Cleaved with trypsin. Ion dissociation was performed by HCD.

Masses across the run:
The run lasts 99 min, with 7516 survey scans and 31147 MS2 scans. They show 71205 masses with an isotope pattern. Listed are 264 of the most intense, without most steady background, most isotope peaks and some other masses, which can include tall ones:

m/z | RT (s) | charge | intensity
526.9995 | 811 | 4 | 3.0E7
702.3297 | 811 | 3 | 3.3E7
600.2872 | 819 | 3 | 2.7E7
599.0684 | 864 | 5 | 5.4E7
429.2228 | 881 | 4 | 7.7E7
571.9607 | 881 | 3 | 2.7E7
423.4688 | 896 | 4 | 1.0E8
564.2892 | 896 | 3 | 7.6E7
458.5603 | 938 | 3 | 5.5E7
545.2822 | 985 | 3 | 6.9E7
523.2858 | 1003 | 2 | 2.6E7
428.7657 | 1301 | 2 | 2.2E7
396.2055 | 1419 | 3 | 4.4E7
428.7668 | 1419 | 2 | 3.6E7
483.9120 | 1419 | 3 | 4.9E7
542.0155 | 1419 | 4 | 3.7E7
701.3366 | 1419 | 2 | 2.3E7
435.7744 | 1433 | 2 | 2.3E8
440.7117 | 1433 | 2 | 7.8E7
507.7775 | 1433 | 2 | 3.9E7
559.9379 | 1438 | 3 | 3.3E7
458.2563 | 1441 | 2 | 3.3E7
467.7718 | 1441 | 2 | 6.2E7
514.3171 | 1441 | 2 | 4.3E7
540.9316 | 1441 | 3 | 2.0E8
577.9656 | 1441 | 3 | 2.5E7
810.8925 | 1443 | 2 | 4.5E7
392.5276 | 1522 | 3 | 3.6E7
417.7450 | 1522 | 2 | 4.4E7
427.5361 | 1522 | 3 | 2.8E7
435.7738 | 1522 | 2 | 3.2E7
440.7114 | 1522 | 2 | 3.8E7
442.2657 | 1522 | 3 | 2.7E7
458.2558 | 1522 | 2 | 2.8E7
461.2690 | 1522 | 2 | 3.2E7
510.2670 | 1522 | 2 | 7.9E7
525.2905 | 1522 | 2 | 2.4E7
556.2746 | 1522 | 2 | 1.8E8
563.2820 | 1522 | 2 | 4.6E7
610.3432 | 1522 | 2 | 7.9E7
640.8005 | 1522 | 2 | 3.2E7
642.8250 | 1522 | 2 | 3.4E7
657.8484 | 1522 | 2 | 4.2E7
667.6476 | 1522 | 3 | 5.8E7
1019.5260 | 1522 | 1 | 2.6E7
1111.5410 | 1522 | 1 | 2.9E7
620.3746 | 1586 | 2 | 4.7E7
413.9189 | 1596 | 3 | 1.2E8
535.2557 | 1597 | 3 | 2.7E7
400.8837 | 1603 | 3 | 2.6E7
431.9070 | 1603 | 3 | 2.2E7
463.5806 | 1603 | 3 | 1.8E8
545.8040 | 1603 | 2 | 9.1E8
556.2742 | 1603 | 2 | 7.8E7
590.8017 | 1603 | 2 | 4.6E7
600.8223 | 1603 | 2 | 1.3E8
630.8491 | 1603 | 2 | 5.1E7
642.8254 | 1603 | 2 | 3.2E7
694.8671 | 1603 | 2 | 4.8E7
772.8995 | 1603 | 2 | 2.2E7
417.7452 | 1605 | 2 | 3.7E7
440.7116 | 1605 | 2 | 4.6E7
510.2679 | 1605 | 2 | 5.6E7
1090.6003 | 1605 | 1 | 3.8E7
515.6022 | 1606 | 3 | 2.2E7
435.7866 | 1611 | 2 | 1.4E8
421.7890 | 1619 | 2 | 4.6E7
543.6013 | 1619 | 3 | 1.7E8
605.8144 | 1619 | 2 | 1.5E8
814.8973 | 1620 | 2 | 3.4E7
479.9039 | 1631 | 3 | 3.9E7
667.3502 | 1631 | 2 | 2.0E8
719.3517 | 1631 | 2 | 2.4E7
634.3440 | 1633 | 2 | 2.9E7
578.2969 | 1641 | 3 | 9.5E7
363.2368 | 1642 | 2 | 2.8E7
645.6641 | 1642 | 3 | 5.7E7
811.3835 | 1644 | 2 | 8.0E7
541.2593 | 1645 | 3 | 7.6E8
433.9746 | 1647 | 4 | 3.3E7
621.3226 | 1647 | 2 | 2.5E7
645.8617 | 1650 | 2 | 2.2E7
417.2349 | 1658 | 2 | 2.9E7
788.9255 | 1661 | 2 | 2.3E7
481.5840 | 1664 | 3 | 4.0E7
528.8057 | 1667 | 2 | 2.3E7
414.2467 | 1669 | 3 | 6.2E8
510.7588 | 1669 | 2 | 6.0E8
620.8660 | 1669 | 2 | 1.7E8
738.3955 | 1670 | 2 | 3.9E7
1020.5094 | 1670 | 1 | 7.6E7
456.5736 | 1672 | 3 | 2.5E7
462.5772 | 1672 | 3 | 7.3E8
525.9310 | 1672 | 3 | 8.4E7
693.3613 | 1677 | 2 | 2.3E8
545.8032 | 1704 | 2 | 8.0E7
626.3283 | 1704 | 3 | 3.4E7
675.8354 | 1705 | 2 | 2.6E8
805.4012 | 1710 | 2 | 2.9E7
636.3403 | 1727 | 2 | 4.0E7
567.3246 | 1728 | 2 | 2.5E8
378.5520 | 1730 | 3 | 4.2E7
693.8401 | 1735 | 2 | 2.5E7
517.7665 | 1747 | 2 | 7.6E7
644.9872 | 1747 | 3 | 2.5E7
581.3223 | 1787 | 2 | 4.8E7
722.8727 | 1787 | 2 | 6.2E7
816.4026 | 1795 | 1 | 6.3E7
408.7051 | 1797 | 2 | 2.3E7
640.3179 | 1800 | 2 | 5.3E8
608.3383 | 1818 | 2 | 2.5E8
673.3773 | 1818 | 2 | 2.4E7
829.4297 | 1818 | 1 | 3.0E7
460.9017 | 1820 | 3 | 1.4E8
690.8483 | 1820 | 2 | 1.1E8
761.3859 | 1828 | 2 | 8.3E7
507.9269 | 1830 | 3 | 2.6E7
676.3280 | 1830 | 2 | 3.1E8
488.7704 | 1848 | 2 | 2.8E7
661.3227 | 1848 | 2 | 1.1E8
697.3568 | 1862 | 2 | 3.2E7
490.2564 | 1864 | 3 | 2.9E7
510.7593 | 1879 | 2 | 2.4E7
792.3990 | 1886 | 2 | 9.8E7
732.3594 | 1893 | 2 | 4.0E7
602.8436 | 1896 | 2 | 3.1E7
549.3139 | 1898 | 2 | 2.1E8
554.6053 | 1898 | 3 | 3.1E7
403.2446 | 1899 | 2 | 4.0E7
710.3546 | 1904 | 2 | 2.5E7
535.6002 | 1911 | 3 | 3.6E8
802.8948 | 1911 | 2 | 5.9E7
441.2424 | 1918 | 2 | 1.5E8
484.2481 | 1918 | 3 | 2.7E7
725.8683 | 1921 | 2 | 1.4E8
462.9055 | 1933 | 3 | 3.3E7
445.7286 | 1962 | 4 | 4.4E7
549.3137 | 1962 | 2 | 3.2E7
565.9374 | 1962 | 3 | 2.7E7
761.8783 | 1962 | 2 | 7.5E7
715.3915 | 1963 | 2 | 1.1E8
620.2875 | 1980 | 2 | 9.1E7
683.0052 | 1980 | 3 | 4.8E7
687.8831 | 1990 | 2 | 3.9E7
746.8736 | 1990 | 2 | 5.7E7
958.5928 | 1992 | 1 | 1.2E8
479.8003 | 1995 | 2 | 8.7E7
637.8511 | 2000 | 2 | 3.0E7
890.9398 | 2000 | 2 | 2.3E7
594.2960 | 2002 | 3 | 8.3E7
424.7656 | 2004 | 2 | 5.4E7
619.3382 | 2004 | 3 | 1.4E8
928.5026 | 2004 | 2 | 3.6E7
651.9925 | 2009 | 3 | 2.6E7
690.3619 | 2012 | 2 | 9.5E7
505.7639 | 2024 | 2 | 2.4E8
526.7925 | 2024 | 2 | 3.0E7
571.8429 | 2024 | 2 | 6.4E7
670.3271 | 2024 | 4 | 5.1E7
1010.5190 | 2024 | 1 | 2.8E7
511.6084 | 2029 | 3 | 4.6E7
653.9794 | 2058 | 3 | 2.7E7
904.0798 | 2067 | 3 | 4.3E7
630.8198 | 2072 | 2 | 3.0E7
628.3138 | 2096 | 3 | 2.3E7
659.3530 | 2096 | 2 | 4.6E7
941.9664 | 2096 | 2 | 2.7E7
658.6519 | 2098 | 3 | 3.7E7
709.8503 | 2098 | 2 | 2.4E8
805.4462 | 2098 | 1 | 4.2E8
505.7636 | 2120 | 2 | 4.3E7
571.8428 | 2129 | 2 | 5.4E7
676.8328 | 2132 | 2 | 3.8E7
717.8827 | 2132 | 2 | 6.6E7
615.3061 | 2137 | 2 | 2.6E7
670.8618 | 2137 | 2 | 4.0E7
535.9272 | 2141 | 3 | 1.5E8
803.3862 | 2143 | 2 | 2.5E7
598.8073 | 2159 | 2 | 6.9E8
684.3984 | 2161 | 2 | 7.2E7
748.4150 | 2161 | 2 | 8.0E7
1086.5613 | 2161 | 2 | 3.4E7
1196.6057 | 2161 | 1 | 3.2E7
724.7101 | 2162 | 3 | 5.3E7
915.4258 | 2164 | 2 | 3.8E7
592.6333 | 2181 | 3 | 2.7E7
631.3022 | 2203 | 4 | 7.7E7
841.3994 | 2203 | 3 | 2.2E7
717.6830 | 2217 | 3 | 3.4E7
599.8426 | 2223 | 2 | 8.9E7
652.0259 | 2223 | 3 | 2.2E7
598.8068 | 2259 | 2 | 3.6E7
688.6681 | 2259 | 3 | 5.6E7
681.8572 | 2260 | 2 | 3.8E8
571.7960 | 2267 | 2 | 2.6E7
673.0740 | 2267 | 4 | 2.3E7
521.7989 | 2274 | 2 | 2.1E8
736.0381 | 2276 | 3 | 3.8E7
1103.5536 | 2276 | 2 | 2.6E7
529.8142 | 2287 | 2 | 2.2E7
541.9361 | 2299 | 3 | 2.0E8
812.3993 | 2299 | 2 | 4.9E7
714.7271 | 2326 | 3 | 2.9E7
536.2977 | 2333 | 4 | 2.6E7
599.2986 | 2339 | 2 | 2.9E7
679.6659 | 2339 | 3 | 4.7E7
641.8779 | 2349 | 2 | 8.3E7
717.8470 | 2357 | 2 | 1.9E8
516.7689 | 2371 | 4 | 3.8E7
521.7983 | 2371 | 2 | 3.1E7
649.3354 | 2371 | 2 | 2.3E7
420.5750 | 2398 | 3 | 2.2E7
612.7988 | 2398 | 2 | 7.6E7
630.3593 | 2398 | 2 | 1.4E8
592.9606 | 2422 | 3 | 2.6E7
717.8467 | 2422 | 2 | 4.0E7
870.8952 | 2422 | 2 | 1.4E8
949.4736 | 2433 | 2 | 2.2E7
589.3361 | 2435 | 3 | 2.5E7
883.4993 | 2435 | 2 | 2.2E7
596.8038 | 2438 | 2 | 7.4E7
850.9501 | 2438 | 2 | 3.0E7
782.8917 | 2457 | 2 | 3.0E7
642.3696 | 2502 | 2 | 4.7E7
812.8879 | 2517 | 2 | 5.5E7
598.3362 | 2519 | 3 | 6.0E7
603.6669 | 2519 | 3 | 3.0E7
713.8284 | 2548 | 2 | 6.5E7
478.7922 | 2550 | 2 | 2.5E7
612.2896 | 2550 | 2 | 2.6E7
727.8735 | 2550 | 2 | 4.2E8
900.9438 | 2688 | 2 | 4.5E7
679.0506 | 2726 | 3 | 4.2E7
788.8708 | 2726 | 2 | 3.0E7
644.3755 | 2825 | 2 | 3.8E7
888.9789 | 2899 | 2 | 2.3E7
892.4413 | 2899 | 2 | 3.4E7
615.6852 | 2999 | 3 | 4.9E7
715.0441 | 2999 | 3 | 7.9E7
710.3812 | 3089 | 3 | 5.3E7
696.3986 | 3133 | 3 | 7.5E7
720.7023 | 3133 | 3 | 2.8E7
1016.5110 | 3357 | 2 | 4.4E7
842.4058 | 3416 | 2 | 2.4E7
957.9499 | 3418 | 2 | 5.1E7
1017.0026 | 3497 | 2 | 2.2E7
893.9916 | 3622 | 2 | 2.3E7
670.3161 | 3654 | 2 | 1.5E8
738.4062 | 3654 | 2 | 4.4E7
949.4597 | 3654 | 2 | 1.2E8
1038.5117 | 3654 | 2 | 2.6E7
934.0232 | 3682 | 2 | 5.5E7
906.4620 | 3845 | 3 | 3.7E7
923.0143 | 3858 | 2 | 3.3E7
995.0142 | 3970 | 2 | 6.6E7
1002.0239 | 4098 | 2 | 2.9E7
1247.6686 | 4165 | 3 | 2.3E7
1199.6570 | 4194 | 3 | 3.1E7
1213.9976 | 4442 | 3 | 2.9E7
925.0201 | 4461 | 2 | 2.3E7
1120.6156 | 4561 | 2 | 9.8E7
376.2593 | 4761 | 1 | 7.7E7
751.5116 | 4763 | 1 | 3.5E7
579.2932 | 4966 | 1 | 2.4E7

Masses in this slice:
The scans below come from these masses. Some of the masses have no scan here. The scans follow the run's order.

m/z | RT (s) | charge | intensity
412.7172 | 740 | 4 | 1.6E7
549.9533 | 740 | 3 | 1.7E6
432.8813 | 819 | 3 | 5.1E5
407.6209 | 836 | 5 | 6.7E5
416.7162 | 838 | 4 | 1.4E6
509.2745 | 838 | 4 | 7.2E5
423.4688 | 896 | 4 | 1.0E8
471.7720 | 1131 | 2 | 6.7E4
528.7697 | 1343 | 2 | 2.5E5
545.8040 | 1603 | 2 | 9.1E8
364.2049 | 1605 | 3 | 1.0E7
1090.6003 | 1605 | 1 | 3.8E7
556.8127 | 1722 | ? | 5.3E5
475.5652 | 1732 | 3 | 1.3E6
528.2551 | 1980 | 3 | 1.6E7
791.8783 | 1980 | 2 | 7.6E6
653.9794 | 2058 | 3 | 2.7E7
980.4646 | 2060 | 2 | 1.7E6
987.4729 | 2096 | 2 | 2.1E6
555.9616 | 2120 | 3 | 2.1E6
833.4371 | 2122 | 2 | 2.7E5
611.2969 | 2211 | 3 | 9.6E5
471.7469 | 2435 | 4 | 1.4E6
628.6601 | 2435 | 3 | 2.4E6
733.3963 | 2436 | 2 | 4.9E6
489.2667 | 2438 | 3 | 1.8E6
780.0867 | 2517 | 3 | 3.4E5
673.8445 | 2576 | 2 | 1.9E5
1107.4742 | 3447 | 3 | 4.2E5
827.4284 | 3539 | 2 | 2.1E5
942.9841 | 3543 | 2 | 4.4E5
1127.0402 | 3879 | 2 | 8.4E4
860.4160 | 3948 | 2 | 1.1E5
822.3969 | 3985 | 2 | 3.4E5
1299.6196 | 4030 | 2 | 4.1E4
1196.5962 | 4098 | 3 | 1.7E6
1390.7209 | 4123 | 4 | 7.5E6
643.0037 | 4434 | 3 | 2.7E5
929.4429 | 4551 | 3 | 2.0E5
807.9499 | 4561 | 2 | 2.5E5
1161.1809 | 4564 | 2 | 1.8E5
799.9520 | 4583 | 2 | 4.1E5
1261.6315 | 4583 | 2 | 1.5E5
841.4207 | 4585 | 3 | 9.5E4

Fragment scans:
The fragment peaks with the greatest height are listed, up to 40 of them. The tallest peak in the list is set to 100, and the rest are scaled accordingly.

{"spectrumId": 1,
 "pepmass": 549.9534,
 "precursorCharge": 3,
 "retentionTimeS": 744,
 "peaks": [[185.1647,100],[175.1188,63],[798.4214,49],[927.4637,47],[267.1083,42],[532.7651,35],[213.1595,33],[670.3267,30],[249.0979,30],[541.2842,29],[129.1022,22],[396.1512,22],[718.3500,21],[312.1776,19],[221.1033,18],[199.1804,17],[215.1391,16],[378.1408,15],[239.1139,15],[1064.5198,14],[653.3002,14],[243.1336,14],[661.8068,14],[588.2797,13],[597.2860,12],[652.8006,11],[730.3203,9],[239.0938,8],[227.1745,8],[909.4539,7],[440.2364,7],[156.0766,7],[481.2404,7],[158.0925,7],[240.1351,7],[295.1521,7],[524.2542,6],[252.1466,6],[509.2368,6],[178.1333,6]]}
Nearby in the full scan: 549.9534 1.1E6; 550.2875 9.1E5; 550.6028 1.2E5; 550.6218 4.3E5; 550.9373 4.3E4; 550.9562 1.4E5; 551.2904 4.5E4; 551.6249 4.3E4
What each peak is:
175.1188  y1
312.1776  y2
440.2364  y3
541.2842  y4
670.3267  y5
798.4214  y6
927.4637  y7
1064.5198  y8
532.7651  y8++
597.2860  y9++
661.8068  y10++
718.3500  y11++
213.1595  b2
158.0925  y1-NH3
295.1521  y2-NH3
524.2542  y4-NH3
653.3002  y5-NH3
909.4539  y7-H2O
588.2797  y9-H2O++
652.8006  y10-H2O++
185.1647  a2
199.1804  LL-CO internal
215.1391  LE-CO internal
227.1745  LL internal
239.1139  EH-CO internal
243.1336  LE internal
249.0979  EH-H2O internal
267.1083  EH internal
378.1408  EEH-H2O internal
396.1512  EEH internal
509.2368  LEEH internal
Candidate peptides:
* VLLEEHEKETQHR (99%)

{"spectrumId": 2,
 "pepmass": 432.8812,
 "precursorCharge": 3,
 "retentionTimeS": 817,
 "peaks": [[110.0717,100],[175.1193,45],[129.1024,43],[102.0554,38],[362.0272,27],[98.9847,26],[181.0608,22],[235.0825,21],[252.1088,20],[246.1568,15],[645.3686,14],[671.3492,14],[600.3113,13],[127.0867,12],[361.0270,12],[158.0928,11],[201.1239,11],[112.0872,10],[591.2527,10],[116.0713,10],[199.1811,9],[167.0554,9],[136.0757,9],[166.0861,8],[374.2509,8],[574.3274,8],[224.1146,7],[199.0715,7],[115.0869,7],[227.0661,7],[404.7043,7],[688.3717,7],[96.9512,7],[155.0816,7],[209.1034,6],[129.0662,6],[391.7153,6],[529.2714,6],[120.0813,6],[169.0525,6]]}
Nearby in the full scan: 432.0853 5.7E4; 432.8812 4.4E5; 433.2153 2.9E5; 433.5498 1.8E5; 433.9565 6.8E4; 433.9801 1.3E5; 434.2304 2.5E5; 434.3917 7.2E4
What each peak is: nothing assigned
Candidate peptides: no confident match

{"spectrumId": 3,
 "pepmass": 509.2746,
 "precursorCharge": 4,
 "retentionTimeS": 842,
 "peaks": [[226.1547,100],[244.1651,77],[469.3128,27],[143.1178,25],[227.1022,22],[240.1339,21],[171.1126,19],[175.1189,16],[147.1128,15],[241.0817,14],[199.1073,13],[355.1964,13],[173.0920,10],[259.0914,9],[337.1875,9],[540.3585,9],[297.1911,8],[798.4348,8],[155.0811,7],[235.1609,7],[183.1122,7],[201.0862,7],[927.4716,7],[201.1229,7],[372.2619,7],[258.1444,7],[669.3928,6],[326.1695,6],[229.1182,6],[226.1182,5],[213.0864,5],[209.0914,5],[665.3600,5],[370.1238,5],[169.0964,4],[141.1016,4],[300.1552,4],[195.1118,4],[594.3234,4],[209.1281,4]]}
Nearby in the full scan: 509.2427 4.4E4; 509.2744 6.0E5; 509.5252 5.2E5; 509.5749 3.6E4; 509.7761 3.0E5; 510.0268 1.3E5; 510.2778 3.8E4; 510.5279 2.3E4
What each peak is:
147.1128  y1
244.1651  y2
372.2619  y3
469.3128  y4
235.1609  y4++
669.3928  y6
798.4348  y7
927.4716  y8
171.1126  b2
300.1552  b3
226.1547  y2-H2O
143.1178  a2
297.1911  APK internal
326.1695  PEV internal
337.1875  EKP-H2O internal
355.1964  EKP internal
Candidate peptides:
* VAEKPKEPEVEEEAPKPK (99%)

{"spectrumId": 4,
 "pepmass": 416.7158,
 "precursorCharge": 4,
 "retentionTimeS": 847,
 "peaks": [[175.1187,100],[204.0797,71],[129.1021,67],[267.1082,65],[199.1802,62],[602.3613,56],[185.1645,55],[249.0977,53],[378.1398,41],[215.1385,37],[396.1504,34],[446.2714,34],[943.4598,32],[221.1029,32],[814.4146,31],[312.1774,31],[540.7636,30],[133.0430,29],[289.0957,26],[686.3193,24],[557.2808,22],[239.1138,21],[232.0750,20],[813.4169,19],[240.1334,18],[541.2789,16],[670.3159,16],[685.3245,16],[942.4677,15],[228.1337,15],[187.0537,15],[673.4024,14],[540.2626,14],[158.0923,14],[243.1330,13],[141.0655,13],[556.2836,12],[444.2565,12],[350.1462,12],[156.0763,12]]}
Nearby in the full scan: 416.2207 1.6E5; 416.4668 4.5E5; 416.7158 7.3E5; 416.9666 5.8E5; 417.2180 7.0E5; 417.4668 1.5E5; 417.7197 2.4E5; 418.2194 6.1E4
What each peak is:
175.1187  y1
557.2808  y4
686.3193  y5
814.4146  y6
943.4598  y7
540.7636  y8++
158.0923  y1-NH3
156.0763  y2-NH3++
185.1645  a2
378.1398  EEH-H2O internal
396.1504  EEH internal
Candidate peptides:
* VLLEEHEKETQH[Oxidation]R (30%)

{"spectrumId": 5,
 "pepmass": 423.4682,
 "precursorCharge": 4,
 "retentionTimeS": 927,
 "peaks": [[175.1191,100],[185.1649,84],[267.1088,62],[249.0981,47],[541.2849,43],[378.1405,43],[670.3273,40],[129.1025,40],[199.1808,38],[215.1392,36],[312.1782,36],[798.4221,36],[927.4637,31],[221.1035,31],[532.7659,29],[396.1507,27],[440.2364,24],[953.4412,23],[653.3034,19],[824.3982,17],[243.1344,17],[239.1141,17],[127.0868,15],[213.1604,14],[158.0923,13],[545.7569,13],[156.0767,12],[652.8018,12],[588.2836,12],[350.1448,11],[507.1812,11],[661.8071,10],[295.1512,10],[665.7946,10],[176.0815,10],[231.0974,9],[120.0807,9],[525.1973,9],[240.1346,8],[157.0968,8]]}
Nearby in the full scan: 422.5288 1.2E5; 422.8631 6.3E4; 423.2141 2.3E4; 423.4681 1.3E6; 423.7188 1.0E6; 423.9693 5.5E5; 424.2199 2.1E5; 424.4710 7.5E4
What each peak is: nothing assigned
Candidate peptides: no confident match

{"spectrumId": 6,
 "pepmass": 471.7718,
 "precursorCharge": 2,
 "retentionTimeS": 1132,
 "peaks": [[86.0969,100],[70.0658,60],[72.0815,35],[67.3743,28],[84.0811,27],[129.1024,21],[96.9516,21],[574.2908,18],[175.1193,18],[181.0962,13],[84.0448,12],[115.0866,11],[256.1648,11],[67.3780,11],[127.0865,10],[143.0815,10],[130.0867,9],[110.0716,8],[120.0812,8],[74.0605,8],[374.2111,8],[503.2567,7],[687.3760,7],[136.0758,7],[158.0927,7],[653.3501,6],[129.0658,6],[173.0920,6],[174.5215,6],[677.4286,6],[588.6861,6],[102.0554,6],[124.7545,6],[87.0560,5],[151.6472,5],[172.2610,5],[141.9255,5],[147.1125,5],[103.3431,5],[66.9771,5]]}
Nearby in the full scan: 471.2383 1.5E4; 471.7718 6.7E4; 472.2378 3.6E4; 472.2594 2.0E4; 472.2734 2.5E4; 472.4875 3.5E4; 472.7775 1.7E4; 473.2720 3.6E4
What each peak is:
175.1193  y1
374.2111  y3
503.2567  y4
574.2908  y5
687.3760  y6
143.0815  b2
256.1648  b3
158.0927  y1-NH3
115.0866  a2
84.0448  immonium E-H2O
86.0969  immonium L/I
102.0554  immonium E
Candidate peptides:
* AALLAEAQR (99%)

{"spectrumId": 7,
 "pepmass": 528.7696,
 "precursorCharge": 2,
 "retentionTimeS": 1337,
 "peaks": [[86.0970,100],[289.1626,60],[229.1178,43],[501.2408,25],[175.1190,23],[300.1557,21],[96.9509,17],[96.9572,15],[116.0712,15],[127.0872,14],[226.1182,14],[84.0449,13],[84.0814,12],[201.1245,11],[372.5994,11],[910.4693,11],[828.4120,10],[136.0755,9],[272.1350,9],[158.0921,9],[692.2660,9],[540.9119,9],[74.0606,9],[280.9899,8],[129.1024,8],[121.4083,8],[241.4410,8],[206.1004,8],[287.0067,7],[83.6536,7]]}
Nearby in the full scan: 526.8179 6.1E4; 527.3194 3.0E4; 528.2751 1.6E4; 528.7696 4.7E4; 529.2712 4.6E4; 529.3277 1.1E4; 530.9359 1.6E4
What each peak is:
175.1190  y1
289.1626  y2
828.4120  y7
229.1178  b2
300.1557  b3
158.0921  y1-NH3
272.1350  y2-NH3
201.1245  a2
86.0970  immonium L/I
Candidate peptides:
* DLALHMSNR (90%)

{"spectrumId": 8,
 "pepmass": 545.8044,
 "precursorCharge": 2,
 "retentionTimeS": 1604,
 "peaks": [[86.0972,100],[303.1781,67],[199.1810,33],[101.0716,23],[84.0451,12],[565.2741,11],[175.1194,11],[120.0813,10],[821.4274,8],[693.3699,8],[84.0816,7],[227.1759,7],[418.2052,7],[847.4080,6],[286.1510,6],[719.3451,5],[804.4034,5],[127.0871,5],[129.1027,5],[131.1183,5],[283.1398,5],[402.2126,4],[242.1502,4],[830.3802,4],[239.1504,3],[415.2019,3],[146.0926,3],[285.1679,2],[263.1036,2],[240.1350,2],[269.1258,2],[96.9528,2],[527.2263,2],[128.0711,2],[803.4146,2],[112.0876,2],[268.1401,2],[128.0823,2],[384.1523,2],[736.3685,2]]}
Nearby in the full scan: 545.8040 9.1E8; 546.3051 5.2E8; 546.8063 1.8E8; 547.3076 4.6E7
What each peak is:
175.1194  y1
303.1781  y2
418.2052  y3
565.2741  y4
283.1398  y4++
227.1759  b2
285.1679  y2-H2O
286.1510  y2-NH3
199.1810  a2
242.1502  IQ internal
263.1036  FD internal
84.0451  immonium Q-NH3
86.0972  immonium L/I
101.0716  immonium Q
112.0876  immonium R-NH3
120.0813  immonium F
Candidate peptides:
* LIQLGFDQR isolated at M+1 (85%)

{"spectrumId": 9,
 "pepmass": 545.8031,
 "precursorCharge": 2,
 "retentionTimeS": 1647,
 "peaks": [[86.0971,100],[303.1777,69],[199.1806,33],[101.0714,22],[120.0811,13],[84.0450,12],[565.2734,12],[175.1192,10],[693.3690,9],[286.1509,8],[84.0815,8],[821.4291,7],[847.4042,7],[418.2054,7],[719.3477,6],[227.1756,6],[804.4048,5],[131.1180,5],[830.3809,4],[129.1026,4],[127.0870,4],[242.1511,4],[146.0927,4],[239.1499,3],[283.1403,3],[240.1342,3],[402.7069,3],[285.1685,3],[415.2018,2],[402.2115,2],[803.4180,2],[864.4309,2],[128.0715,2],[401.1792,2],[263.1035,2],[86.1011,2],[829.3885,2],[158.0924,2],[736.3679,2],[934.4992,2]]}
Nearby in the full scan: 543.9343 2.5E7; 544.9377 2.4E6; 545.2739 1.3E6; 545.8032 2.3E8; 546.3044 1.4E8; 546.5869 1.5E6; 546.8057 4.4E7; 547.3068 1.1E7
What each peak is:
175.1192  y1
303.1777  y2
418.2054  y3
565.2734  y4
283.1403  y4++
227.1756  b2
158.0924  y1-NH3
285.1685  y2-H2O
286.1509  y2-NH3
401.1792  y3-NH3
199.1806  a2
263.1035  FD internal
84.0450  immonium Q-NH3
86.0971  immonium L/I
101.0714  immonium Q
120.0811  immonium F
Candidate peptides:
* LIQ[Deamidated]LGFDQR (65%)
* LIQLGFDQR isolated at M+1 (25%)
Deamidation and a 13C precursor both add about 1 Da.

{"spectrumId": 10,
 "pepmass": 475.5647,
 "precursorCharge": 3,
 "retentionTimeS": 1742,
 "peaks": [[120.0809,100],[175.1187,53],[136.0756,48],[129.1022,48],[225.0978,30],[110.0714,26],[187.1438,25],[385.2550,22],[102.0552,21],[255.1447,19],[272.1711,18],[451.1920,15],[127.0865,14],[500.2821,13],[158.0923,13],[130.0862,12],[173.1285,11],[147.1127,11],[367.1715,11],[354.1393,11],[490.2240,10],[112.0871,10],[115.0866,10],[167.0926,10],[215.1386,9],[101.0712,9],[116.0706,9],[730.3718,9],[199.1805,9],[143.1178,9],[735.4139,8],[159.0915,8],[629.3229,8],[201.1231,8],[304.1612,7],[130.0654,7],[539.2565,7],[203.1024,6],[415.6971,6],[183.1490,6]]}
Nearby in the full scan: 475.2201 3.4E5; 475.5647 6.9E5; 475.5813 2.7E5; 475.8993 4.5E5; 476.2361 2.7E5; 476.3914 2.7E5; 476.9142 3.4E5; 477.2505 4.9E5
What each peak is:
175.1187  y1
272.1711  y2
385.2550  y3
500.2821  y4
629.3229  y5
730.3718  y6
225.0978  b2
354.1393  b3
451.1920  b4
158.0923  y1-NH3
255.1447  y2-NH3
102.0552  immonium E
110.0714  immonium H
112.0871  immonium R-NH3
120.0809  immonium F
Candidate peptides:
* SHEPPFTEDLPR (99%)

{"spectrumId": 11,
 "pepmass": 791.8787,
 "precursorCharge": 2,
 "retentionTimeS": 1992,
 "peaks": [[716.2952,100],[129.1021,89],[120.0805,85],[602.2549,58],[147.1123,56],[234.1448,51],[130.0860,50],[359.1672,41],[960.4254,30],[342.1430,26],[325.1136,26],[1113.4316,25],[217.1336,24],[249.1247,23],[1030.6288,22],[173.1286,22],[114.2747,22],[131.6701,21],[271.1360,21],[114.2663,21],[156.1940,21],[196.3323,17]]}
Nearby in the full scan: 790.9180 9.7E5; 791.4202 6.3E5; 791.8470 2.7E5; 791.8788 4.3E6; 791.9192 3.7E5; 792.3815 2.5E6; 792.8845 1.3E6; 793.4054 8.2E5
What each peak is:
147.1123  y1
234.1448  y2
359.1672  b3
602.2549  b5
716.2952  b6
960.4254  b8
129.1021  y1-H2O
130.0860  y1-NH3
342.1430  b3-NH3
120.0805  immonium F
Candidate peptides:
* RSDQDNPFIFESK (99%)

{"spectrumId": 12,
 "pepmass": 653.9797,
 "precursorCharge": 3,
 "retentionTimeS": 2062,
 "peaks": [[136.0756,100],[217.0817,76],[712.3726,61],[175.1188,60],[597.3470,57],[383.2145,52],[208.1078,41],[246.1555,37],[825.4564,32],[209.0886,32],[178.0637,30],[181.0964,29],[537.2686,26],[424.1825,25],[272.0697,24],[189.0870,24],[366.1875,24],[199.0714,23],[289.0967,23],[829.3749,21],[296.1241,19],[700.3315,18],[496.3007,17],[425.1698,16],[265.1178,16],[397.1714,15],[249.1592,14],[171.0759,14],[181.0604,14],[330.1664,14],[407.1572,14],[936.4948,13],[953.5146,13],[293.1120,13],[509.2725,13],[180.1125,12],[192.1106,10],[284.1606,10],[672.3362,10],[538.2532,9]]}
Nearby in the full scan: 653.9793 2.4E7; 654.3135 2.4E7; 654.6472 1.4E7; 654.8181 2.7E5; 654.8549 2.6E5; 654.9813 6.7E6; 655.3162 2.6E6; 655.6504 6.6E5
What each peak is:
175.1188  y1
246.1555  y2
383.2145  y3
192.1106  y3++
496.3007  y4
597.3470  y5
712.3726  y6
825.4564  y7
953.5146  y8
366.1875  y3-NH3
936.4948  y8-NH3
208.1078  b2-H2O
209.0886  b2-NH3
296.1241  b3-NH3
424.1825  b4-H2O
425.1698  b4-NH3
537.2686  b5-H2O
538.2532  b5-NH3
700.3315  b6-H2O
829.3749  b7-H2O
189.0870  SE-CO internal
199.0714  SE-H2O internal
217.0817  SE internal
265.1178  YE-CO internal
289.0967  C[Carbamidomethyl]Q internal
293.1120  YE internal
330.1664  SEL internal
136.0756  immonium Y
Candidate peptides:
* QPSELYEC[Carbamidomethyl]QLDTIHAR (99%)

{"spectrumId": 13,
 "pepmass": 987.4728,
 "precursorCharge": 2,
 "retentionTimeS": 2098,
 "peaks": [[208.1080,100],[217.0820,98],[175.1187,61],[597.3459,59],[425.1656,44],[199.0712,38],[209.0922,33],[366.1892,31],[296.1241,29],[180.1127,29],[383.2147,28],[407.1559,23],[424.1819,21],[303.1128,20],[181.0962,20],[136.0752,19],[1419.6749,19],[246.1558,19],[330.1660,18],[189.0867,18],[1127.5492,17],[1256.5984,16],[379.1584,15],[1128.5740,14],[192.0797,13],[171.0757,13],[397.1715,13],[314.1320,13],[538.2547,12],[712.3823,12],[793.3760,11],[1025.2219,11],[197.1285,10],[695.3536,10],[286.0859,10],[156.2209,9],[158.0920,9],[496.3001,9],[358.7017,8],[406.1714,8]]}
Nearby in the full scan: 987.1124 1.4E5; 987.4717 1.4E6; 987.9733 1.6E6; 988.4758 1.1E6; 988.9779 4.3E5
Against scan 12, the neutral mass is about 14.01 Da heavier. The peaks in common include scan 12's y1, y2, y3, y4, y5 and y6.
What each peak is:
175.1187  y1
246.1558  y2
383.2147  y3
496.3001  y4
597.3459  y5
712.3823  y6
1127.5492  y9
1256.5984  y10
1419.6749  y11
158.0920  y1-NH3
366.1892  y3-NH3
695.3536  y6-NH3
208.1080  b2-H2O
209.0922  b2-NH3
296.1241  b3-NH3
424.1819  b4-H2O
425.1656  b4-NH3
538.2547  b5-NH3
189.0867  SE-CO internal
199.0712  SE-H2O internal
217.0820  SE internal
303.1128  C[Propionamide]Q internal
314.1320  PSE internal
330.1660  SEL internal
136.0752  immonium Y
Candidate peptides:
* QPSELYEC[Propionamide]QLDTIHAR (70%)

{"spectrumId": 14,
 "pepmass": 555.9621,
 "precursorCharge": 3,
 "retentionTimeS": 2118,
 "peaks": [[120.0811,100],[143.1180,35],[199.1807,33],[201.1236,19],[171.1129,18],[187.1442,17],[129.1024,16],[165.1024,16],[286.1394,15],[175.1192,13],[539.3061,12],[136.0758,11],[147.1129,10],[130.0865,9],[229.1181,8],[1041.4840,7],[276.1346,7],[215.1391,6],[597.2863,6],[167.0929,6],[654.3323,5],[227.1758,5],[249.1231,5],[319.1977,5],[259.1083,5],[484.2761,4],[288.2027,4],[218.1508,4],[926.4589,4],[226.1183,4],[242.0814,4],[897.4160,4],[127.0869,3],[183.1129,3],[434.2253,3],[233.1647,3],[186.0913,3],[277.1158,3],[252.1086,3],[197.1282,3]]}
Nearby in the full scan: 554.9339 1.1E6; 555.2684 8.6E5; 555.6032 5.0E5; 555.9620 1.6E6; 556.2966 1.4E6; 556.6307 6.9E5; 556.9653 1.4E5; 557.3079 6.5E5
What each peak is:
147.1129  y1
218.1508  y2
319.1977  y3
434.2253  y4
597.2863  y5
926.4589  y8
1041.4840  y9
227.1758  b2
129.1024  y1-H2O
130.0865  y1-NH3
201.1236  y2-NH3
199.1807  a2
286.1394  GID internal
136.0758  immonium Y
Candidate peptides:
* IIGIDIDSNKYDTAK (99%)

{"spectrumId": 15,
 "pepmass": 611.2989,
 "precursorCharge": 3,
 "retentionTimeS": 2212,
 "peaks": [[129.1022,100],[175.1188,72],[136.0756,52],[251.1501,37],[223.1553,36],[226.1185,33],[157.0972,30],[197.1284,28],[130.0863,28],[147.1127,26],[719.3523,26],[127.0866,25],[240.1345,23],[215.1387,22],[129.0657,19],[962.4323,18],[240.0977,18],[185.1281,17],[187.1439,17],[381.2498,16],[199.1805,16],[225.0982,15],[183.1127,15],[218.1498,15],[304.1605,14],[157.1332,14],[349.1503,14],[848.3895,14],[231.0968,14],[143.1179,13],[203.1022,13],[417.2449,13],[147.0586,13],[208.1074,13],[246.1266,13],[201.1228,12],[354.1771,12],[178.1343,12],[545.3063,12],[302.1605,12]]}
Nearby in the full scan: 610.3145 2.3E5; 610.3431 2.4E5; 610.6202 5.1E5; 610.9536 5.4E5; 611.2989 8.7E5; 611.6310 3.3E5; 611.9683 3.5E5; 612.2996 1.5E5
What each peak is:
147.1127  y1
218.1498  y2
251.1501  b2
129.1022  y1-H2O
130.0863  y1-NH3
201.1228  y2-NH3
223.1553  a2
136.0756  immonium Y
Candidate peptides:
* HLC[Propionamide]VEAISHYGDFAAK (30%)
* TLSGSYMNSMLTQIER isolated at M+1 (20%)
The fragments do not clearly separate these candidates.

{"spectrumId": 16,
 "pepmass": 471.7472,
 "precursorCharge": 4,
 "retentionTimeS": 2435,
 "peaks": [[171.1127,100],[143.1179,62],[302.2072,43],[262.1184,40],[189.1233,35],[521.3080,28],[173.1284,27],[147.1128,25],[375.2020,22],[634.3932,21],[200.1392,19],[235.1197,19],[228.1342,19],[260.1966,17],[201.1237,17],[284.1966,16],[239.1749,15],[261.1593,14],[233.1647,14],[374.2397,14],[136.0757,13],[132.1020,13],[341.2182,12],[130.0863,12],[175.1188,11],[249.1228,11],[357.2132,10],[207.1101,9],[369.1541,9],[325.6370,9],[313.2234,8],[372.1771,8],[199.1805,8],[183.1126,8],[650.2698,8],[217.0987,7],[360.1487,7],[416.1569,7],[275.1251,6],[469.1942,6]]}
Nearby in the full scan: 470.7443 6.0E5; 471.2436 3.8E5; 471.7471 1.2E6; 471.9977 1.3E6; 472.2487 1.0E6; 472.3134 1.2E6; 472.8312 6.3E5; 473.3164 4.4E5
What each peak is:
147.1128  y1
260.1966  y2
374.2397  y3
521.3080  y4
261.1593  y4++
634.3932  y5
201.1237  b2
130.0863  y1-NH3
357.2132  y3-NH3
183.1126  b2-H2O
173.1284  a2
372.1771  PHH internal
375.2020  LFN internal
416.1569  HYD internal
650.2698  PHHYD internal
136.0757  immonium Y
Candidate peptides:
* LSPHHYDSEAILFNIK (90%)

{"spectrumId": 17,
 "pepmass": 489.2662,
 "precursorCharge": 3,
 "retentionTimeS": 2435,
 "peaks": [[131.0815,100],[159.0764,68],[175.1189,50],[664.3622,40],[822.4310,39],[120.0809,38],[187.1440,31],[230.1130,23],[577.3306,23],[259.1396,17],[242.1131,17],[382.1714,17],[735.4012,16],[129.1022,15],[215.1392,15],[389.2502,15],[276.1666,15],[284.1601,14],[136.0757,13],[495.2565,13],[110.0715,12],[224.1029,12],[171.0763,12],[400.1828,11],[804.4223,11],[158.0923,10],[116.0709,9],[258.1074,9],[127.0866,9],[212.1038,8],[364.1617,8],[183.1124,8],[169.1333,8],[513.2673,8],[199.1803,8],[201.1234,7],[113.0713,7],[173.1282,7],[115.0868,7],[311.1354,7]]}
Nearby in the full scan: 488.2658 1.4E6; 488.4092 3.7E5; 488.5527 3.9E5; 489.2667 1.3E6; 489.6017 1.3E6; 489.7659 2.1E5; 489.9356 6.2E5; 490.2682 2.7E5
What each peak is:
175.1189  y1
276.1666  y2
389.2502  y3
577.3306  y5
664.3622  y6
735.4012  y7
822.4310  y8
159.0764  b2
230.1130  b3
158.0923  y1-NH3
259.1396  y2-NH3
804.4223  y8-H2O
212.1038  b3-H2O
400.1828  b5-H2O
513.2673  b6-H2O
131.0815  a2
173.1282  IS-CO internal
183.1124  IS-H2O internal
187.1440  TL-CO internal
201.1234  IS internal
215.1392  TL internal
Candidate peptides:
* SAASTLISASSTITR (99%)

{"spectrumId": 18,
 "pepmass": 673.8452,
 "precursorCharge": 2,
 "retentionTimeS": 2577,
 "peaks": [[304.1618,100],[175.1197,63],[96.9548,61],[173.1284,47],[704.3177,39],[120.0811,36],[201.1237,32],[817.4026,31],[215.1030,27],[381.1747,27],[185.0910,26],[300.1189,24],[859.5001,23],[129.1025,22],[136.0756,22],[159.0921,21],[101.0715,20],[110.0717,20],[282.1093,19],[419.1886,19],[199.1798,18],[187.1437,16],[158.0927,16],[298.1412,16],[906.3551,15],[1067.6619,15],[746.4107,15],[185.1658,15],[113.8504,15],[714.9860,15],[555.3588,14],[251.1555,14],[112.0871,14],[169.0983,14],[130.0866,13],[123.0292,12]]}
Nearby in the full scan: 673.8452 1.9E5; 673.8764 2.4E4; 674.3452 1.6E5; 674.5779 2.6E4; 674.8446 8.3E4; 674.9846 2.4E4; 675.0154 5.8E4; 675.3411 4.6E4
What each peak is:
175.1197  y1
304.1618  y2
419.1886  y3
704.3177  y6
817.4026  y7
215.1030  b2
158.0927  y1-NH3
298.1412  b3-H2O
112.0871  immonium R-NH3
Candidate peptides:
* VDTTILGLDDER (85%)

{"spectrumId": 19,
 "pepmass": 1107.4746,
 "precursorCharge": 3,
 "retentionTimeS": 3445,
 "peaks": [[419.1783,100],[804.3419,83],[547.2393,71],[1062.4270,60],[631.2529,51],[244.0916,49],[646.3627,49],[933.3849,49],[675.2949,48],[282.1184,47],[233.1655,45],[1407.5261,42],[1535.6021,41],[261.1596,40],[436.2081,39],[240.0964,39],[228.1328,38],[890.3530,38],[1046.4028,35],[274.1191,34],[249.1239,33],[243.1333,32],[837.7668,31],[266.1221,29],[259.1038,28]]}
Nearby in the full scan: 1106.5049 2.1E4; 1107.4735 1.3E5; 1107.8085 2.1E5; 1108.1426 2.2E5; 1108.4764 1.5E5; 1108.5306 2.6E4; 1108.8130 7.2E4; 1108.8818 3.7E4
What each peak is:
282.1184  b3
419.1783  b4
547.2393  b5
274.1191  b5++
675.2949  b6
804.3419  b7
933.3849  b8
1062.4270  b9
1407.5261  b12
1535.6021  b13
233.1655  FL-CO internal
244.0916  NE internal
259.1038  GNS internal
261.1596  FL internal
Candidate peptides:
* SGHHQQEEESEEQNEGNSVLSGFSSEFLAQ (60%)

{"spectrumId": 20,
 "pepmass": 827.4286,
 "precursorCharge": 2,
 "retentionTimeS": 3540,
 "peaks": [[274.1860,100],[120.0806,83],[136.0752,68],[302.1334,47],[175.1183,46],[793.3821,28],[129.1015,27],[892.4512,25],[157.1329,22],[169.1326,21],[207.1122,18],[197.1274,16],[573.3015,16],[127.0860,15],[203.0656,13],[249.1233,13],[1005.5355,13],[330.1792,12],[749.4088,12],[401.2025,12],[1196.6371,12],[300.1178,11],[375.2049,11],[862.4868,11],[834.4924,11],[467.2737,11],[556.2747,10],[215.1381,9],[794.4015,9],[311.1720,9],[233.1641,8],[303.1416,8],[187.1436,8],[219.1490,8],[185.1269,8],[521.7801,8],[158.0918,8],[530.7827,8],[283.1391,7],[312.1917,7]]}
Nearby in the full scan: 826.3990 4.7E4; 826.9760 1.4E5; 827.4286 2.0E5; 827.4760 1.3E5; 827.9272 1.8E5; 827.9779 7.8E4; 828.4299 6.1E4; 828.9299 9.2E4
What each peak is:
175.1183  y1
274.1860  y2
573.3015  y5
793.3821  y7
892.4512  y8
1005.5355  y9
203.0656  b2
302.1334  b3
401.2025  b4
158.0918  y1-NH3
556.2747  y5-NH3
187.1436  TI-CO internal
197.1274  TI-H2O internal
215.1381  TI internal
249.1233  FT internal
300.1178  PSD internal
120.0806  immonium F
136.0752  immonium Y
Candidate peptides:
* SDVVFTIVGYPSDVR (99%)

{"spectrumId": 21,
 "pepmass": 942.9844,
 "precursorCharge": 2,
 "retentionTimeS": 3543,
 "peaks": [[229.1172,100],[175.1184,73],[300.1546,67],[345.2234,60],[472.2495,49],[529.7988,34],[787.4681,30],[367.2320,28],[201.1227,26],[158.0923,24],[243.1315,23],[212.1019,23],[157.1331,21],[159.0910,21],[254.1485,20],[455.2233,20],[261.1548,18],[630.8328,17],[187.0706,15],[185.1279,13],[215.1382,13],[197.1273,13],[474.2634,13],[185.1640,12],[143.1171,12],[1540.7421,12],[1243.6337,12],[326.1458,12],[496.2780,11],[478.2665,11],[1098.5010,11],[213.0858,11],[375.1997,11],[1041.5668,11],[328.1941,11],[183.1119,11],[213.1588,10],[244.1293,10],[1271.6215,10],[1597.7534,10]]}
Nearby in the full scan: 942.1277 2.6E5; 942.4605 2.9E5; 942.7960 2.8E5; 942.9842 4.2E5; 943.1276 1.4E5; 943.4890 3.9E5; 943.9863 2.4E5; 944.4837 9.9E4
What each peak is:
175.1184  y1
345.2234  y3
474.2634  y4
787.4681  y7
529.7988  y9++
630.8328  y11++
496.2780  b5
1098.5010  b10
1540.7421  b14
1597.7534  b15
158.0923  y1-NH3
328.1941  y3-NH3
1041.5668  y9-NH3
1243.6337  y11-NH3
478.2665  b5-H2O
254.1485  a3
300.1546  IEG internal
472.2495  RDSI internal
Candidate peptides:
* [Gln->pyro-Glu]-QGLITESDRDSIIEGLR (99%)

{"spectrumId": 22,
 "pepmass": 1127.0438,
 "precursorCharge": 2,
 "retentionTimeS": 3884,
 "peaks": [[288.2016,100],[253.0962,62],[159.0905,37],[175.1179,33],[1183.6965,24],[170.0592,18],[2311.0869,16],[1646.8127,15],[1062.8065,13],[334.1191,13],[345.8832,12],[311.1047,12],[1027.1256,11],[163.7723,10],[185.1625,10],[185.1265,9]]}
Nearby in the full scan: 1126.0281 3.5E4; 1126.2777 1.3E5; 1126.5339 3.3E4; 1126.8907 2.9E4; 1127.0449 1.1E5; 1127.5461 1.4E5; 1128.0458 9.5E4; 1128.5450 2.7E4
What each peak is:
175.1179  y1
288.2016  y2
1183.6965  y11
334.1191  b2
185.1265  IA internal
311.1047  M[Oxidation]Y internal
159.0905  immonium W
Candidate peptides:
* WM[Oxidation]YNDQDTPVIAVSLTDIR (50%)
* W[Oxidation]MYNDQDTPVIAVSLTDIR (10%)
The site of the modification is ambiguous.

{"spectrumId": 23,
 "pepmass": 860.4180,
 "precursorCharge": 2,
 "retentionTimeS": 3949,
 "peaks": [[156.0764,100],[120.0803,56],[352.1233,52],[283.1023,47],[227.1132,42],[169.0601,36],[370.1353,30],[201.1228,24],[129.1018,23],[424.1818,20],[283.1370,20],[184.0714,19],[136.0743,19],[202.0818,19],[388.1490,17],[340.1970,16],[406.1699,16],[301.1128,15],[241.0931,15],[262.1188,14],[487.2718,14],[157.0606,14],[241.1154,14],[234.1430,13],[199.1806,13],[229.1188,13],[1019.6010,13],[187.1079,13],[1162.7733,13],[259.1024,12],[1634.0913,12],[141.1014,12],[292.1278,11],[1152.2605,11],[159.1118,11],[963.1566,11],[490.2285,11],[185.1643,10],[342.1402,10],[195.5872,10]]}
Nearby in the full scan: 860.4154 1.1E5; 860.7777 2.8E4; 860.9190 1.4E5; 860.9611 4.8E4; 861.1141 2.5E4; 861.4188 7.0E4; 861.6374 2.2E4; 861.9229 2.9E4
What each peak is:
156.0764  y1
227.1132  y2
340.1970  y3
301.1128  b3
388.1490  b4
169.0601  b2-H2O
283.1023  b3-H2O
370.1353  b4-H2O
159.1118  SV-CO internal
184.0714  NS-H2O internal
187.1079  SV internal
201.1228  LS internal
202.0818  NS internal
229.1188  VE internal
241.0931  GNS-H2O internal
259.1024  GNS internal
262.1188  FN internal
292.1278  SGF internal
406.1699  SGFN internal
490.2285  FNVE internal
120.0803  immonium F
Candidate peptides:
* EGNSVLSGFNVEFLAH (90%)

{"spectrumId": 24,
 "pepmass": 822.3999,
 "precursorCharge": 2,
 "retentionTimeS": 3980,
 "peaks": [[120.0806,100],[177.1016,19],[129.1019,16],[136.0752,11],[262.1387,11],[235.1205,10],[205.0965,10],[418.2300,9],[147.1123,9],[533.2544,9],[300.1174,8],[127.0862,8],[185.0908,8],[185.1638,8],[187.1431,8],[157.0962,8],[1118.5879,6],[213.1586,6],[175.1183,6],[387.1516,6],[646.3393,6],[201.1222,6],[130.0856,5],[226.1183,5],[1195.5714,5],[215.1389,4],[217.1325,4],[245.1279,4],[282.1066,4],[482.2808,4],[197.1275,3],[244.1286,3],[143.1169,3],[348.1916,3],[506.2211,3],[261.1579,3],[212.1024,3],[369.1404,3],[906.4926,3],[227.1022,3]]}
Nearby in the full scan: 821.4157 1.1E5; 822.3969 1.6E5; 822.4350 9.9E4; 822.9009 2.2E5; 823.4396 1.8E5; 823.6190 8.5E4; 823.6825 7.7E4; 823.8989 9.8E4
What each peak is:
147.1123  y1
262.1387  y2
418.2300  y4
533.2544  y5
646.3393  y6
906.4926  y8
1195.5714  y11
205.0965  b2
129.1019  y1-H2O
130.0856  y1-NH3
244.1286  y2-H2O
177.1016  a2
157.0962  GV internal
185.0908  PS internal
217.1325  FP-CO internal
245.1279  FP internal
261.1579  FL internal
282.1066  PSD-H2O internal
300.1174  PSD internal
348.1916  SFL internal
387.1516  PSDS internal
120.0806  immonium F
Candidate peptides:
* GFFPSDSFLLDGVDK (99%)

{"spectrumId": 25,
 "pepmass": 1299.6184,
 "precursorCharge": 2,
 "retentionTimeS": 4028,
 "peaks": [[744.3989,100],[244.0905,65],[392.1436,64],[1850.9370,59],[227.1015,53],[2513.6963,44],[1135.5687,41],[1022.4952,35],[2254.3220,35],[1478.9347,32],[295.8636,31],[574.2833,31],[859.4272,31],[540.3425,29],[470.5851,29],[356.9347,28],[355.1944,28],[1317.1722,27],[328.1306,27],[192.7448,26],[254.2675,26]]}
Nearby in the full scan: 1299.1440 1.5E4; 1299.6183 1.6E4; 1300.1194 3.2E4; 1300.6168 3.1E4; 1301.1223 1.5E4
What each peak is:
574.2833  y5
744.3989  y7
859.4272  y8
1022.4952  y9
1135.5687  y10
1850.9370  y16
244.0905  b2
227.1015  PE internal
355.1944  PEK internal
392.1436  FED internal
Candidate peptides:
* ENFEDLPEKFDVIYDAVGQVDR (90%)

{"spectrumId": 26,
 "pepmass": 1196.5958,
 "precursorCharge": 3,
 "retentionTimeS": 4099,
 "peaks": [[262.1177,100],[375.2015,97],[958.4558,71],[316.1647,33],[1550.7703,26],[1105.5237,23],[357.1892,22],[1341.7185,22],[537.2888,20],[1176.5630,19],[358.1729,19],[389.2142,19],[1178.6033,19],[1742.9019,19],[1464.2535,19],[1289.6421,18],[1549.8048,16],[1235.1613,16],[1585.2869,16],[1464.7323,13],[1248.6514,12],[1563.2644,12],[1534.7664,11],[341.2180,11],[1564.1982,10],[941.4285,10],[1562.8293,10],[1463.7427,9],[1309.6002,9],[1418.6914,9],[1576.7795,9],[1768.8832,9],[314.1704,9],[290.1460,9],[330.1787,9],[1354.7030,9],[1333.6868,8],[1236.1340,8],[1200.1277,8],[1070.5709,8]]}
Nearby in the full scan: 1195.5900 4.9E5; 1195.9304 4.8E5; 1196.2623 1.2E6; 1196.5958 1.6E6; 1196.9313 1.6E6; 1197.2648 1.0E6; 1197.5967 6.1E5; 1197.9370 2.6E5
What each peak is: nothing assigned
Candidate peptides: unidentified

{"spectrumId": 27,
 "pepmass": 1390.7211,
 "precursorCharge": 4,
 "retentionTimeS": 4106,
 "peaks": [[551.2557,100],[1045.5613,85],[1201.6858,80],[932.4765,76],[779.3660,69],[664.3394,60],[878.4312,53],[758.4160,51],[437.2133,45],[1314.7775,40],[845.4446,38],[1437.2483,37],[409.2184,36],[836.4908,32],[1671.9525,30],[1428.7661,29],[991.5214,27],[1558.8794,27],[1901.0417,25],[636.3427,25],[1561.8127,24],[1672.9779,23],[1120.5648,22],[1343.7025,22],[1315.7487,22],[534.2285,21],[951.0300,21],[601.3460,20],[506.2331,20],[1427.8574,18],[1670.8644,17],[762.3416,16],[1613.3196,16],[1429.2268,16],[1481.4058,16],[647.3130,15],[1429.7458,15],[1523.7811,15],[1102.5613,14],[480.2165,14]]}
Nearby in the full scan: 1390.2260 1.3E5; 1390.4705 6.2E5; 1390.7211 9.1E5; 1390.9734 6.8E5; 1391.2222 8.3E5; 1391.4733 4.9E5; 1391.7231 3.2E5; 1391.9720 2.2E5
What each peak is: nothing assigned
Candidate peptides: no reliable match

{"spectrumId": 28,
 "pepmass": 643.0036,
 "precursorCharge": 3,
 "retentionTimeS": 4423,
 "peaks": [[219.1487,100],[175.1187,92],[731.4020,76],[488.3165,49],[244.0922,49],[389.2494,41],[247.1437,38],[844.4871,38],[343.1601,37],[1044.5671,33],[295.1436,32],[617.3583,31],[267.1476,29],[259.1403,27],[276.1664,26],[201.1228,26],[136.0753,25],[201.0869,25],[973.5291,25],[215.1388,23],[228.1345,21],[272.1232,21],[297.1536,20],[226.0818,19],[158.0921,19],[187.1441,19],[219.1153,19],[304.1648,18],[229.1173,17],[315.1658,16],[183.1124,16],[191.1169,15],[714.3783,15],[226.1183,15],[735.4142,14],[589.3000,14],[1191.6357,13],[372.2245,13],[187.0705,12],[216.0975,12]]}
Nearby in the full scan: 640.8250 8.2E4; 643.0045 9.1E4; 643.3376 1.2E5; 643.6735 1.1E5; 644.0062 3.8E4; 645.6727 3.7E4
What each peak is:
175.1187  y1
276.1664  y2
389.2494  y3
488.3165  y4
617.3583  y5
731.4020  y6
844.4871  y7
973.5291  y8
1044.5671  y9
1191.6357  y10
247.1437  b2
589.3000  b6
158.0921  y1-NH3
259.1403  y2-NH3
372.2245  y3-NH3
714.3783  y6-NH3
219.1487  a2
187.0705  AD internal
187.1441  LT-CO internal
201.0869  AE internal
201.1228  EV-CO internal
215.1388  LT internal
216.0975  NE-CO internal
226.0818  NE-H2O internal
228.1345  LN internal
229.1173  EV internal
244.0922  NE internal
267.1476  FF-CO internal
272.1232  DGV internal
295.1436  FF internal
304.1648  GVF internal
343.1601  NEV internal
Candidate peptides:
* FVADGVFFAELNEVLTR (99%)

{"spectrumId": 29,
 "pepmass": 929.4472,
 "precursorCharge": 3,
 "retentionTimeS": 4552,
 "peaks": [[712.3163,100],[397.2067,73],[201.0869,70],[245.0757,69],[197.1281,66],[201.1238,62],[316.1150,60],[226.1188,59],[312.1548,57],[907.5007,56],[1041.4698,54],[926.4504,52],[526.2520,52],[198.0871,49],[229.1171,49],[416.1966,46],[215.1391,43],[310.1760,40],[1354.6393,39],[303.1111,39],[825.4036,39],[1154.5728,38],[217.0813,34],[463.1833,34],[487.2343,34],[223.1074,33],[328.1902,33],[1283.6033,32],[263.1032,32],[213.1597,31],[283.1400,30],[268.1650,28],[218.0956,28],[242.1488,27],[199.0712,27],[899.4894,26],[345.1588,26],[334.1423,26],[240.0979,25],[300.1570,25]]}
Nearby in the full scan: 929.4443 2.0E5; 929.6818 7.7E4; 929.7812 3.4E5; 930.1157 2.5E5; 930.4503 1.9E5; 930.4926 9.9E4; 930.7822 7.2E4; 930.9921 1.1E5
What each peak is:
310.1760  y2
397.2067  y3
526.2520  y4
712.3163  y6
825.4036  y7
926.4504  y8
1041.4698  y9
1154.5728  y10
1283.6033  y11
1354.6393  y12
300.1570  LGE internal
316.1150  DEA internal
334.1423  AFD internal
463.1833  AFDE internal
Candidate peptides:
* AC[Carbamidomethyl]NLAKQAFDEAIAELDTLGEESYK (90%)

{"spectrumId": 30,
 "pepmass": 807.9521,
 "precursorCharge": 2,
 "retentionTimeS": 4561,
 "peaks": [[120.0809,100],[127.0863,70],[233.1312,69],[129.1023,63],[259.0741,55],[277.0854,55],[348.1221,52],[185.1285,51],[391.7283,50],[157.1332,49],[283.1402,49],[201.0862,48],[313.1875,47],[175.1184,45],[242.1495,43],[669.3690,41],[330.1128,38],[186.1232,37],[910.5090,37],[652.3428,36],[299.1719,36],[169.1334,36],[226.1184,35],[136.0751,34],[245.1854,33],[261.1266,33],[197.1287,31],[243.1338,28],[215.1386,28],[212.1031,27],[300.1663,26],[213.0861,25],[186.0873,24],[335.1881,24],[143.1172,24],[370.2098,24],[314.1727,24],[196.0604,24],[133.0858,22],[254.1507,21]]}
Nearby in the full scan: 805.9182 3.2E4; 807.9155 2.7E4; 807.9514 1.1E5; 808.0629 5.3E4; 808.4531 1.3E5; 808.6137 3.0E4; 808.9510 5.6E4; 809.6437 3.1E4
What each peak is:
245.1854  y2
300.1663  b3
669.3690  b7
335.1881  b7++
391.7283  b8++
910.5090  b9
212.1031  b2-NH3
283.1402  b3-NH3
652.3428  b7-NH3
299.1719  ALN internal
313.1875  AIQ internal
314.1727  IAE internal
330.1128  AEM[Oxidation]-H2O internal
348.1221  AEM[Oxidation] internal
370.2098  AALN internal
Candidate peptides:
* K[Carbamyl]GAALNAIQIAEM[Oxidation]LL (35%)

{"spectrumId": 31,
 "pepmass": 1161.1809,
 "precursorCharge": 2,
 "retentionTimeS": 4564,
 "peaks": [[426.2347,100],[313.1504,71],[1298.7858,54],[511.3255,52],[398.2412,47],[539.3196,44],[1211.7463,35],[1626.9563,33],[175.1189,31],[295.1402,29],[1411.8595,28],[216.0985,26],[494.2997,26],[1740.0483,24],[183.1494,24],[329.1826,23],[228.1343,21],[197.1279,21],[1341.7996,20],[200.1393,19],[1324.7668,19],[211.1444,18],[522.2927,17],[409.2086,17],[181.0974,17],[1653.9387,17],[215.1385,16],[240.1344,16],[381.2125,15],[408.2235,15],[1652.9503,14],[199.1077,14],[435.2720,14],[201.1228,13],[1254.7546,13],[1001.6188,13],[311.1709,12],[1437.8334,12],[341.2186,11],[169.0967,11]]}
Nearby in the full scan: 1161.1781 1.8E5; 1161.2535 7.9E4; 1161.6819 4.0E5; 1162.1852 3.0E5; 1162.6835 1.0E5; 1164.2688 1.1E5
What each peak is: nothing assigned
Candidate peptides: no confident match

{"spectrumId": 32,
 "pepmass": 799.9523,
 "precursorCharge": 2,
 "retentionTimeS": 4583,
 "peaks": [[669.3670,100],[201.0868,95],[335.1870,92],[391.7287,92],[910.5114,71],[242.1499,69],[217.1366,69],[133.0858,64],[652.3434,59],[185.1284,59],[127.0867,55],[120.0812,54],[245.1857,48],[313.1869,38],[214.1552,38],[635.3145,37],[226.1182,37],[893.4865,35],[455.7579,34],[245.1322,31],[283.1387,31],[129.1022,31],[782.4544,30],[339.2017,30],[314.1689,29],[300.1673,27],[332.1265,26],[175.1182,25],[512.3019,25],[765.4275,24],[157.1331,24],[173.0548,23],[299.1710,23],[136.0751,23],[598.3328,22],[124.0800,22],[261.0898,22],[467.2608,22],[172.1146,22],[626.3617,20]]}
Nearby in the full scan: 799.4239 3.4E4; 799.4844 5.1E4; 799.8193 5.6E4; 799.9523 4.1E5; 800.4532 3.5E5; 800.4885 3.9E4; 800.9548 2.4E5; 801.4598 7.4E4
What each peak is:
245.1857  y2
300.1673  b3
598.3328  b6
669.3670  b7
335.1870  b7++
782.4544  b8
391.7287  b8++
910.5114  b9
455.7579  b9++
512.3019  b10++
283.1387  b3-NH3
467.2608  b5-NH3
652.3434  b7-NH3
765.4275  b8-NH3
893.4865  b9-NH3
157.1331  AL-CO internal
185.1284  AL internal
201.0868  AE internal
214.1552  IQ-CO internal
217.1366  ML-CO internal
242.1499  IQ internal
245.1322  ML internal
261.0898  EM internal
299.1710  ALN internal
313.1869  AIQ internal
314.1689  IAE internal
332.1265  AEM internal
Candidate peptides:
* K[Carbamyl]GAALNAIQIAEMLL (85%)

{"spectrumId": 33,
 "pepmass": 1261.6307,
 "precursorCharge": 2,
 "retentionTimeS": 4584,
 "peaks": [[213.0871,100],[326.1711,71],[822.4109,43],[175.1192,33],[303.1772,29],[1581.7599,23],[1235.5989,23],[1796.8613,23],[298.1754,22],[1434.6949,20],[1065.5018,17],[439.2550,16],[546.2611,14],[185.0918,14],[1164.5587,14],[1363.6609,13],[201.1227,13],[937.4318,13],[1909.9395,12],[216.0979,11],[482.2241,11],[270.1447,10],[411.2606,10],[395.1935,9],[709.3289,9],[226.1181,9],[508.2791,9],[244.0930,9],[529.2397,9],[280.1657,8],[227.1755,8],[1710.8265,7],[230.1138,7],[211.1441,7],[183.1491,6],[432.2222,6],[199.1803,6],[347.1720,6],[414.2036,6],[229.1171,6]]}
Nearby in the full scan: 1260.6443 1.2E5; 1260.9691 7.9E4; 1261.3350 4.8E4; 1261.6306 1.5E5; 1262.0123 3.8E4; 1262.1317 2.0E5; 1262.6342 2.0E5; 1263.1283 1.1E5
What each peak is:
175.1192  y1
303.1772  y3
432.2222  y4
546.2611  y5
709.3289  y6
822.4109  y7
937.4318  y8
1065.5018  y9
1164.5587  y10
1235.5989  y11
1363.6609  y12
1434.6949  y13
1581.7599  y14
1796.8613  y16
1909.9395  y17
414.2036  y4-H2O
529.2397  y5-NH3
270.1447  b3-H2O
482.2241  b5-H2O
183.1491  IP-CO internal
185.0918  PD-CO internal
199.1803  IL-CO internal
201.1227  SI internal
211.1441  IP internal
213.0871  PD internal
216.0979  SQ internal
227.1755  IL internal
229.1171  DI internal
244.0930  QD internal
280.1657  SIP-H2O internal
298.1754  SIP internal
326.1711  IPD internal
347.1720  QFA internal
439.2550  IPDI internal
Candidate peptides:
* SSIPDILSQFAQAVQDLYNEGAR (99%)

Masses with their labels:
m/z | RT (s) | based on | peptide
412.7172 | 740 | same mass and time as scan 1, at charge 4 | VLLEEHEKETQHR
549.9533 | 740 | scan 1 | VLLEEHEKETQHR
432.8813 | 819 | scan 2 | not assigned
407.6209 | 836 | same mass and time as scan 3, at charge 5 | VAEKPKEPEVEEEAPKPK
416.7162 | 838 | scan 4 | VLLEEHEKETQH[Oxidation]R (only a guess)
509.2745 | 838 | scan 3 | VAEKPKEPEVEEEAPKPK
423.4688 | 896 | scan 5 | not assigned
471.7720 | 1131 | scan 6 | AALLAEAQR
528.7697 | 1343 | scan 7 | DLALHMSNR
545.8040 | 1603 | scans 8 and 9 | LIQLGFDQR isolated at M+1
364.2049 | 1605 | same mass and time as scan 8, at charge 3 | LIQLGFDQR isolated at M+1
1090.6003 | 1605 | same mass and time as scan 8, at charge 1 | LIQLGFDQR isolated at M+1
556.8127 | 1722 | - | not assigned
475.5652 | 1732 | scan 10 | SHEPPFTEDLPR
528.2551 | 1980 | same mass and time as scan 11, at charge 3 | RSDQDNPFIFESK
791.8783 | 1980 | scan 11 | RSDQDNPFIFESK
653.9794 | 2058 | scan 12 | QPSELYEC[Carbamidomethyl]QLDTIHAR
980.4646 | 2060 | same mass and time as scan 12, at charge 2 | QPSELYEC[Carbamidomethyl]QLDTIHAR
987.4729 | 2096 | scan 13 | QPSELYEC[Propionamide]QLDTIHAR (uncertain)
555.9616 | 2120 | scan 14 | IIGIDIDSNKYDTAK
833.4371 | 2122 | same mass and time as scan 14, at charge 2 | IIGIDIDSNKYDTAK
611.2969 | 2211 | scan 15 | HLC[Propionamide]VEAISHYGDFAAK (only a guess)
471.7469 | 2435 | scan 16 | LSPHHYDSEAILFNIK
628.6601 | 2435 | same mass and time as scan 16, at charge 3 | LSPHHYDSEAILFNIK
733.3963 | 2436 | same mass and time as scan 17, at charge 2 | SAASTLISASSTITR
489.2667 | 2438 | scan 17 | SAASTLISASSTITR
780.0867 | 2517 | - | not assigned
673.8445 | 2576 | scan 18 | VDTTILGLDDER
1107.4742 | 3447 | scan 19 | SGHHQQEEESEEQNEGNSVLSGFSSEFLAQ (uncertain)
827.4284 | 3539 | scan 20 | SDVVFTIVGYPSDVR
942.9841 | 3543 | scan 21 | [Gln->pyro-Glu]-QGLITESDRDSIIEGLR
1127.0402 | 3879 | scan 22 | WM[Oxidation]YNDQDTPVIAVSLTDIR (uncertain)
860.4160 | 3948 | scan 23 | EGNSVLSGFNVEFLAH
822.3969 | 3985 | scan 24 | GFFPSDSFLLDGVDK
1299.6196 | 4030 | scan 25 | ENFEDLPEKFDVIYDAVGQVDR
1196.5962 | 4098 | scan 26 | not assigned
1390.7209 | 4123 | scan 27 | not assigned
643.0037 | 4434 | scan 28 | FVADGVFFAELNEVLTR
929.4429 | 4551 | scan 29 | AC[Carbamidomethyl]NLAKQAFDEAIAELDTLGEESYK
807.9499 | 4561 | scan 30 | K[Carbamyl]GAALNAIQIAEM[Oxidation]LL (only a guess)
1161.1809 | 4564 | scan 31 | not assigned
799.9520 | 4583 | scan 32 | K[Carbamyl]GAALNAIQIAEMLL
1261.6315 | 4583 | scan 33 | SSIPDILSQFAQAVQDLYNEGAR
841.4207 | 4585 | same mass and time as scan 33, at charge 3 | SSIPDILSQFAQAVQDLYNEGAR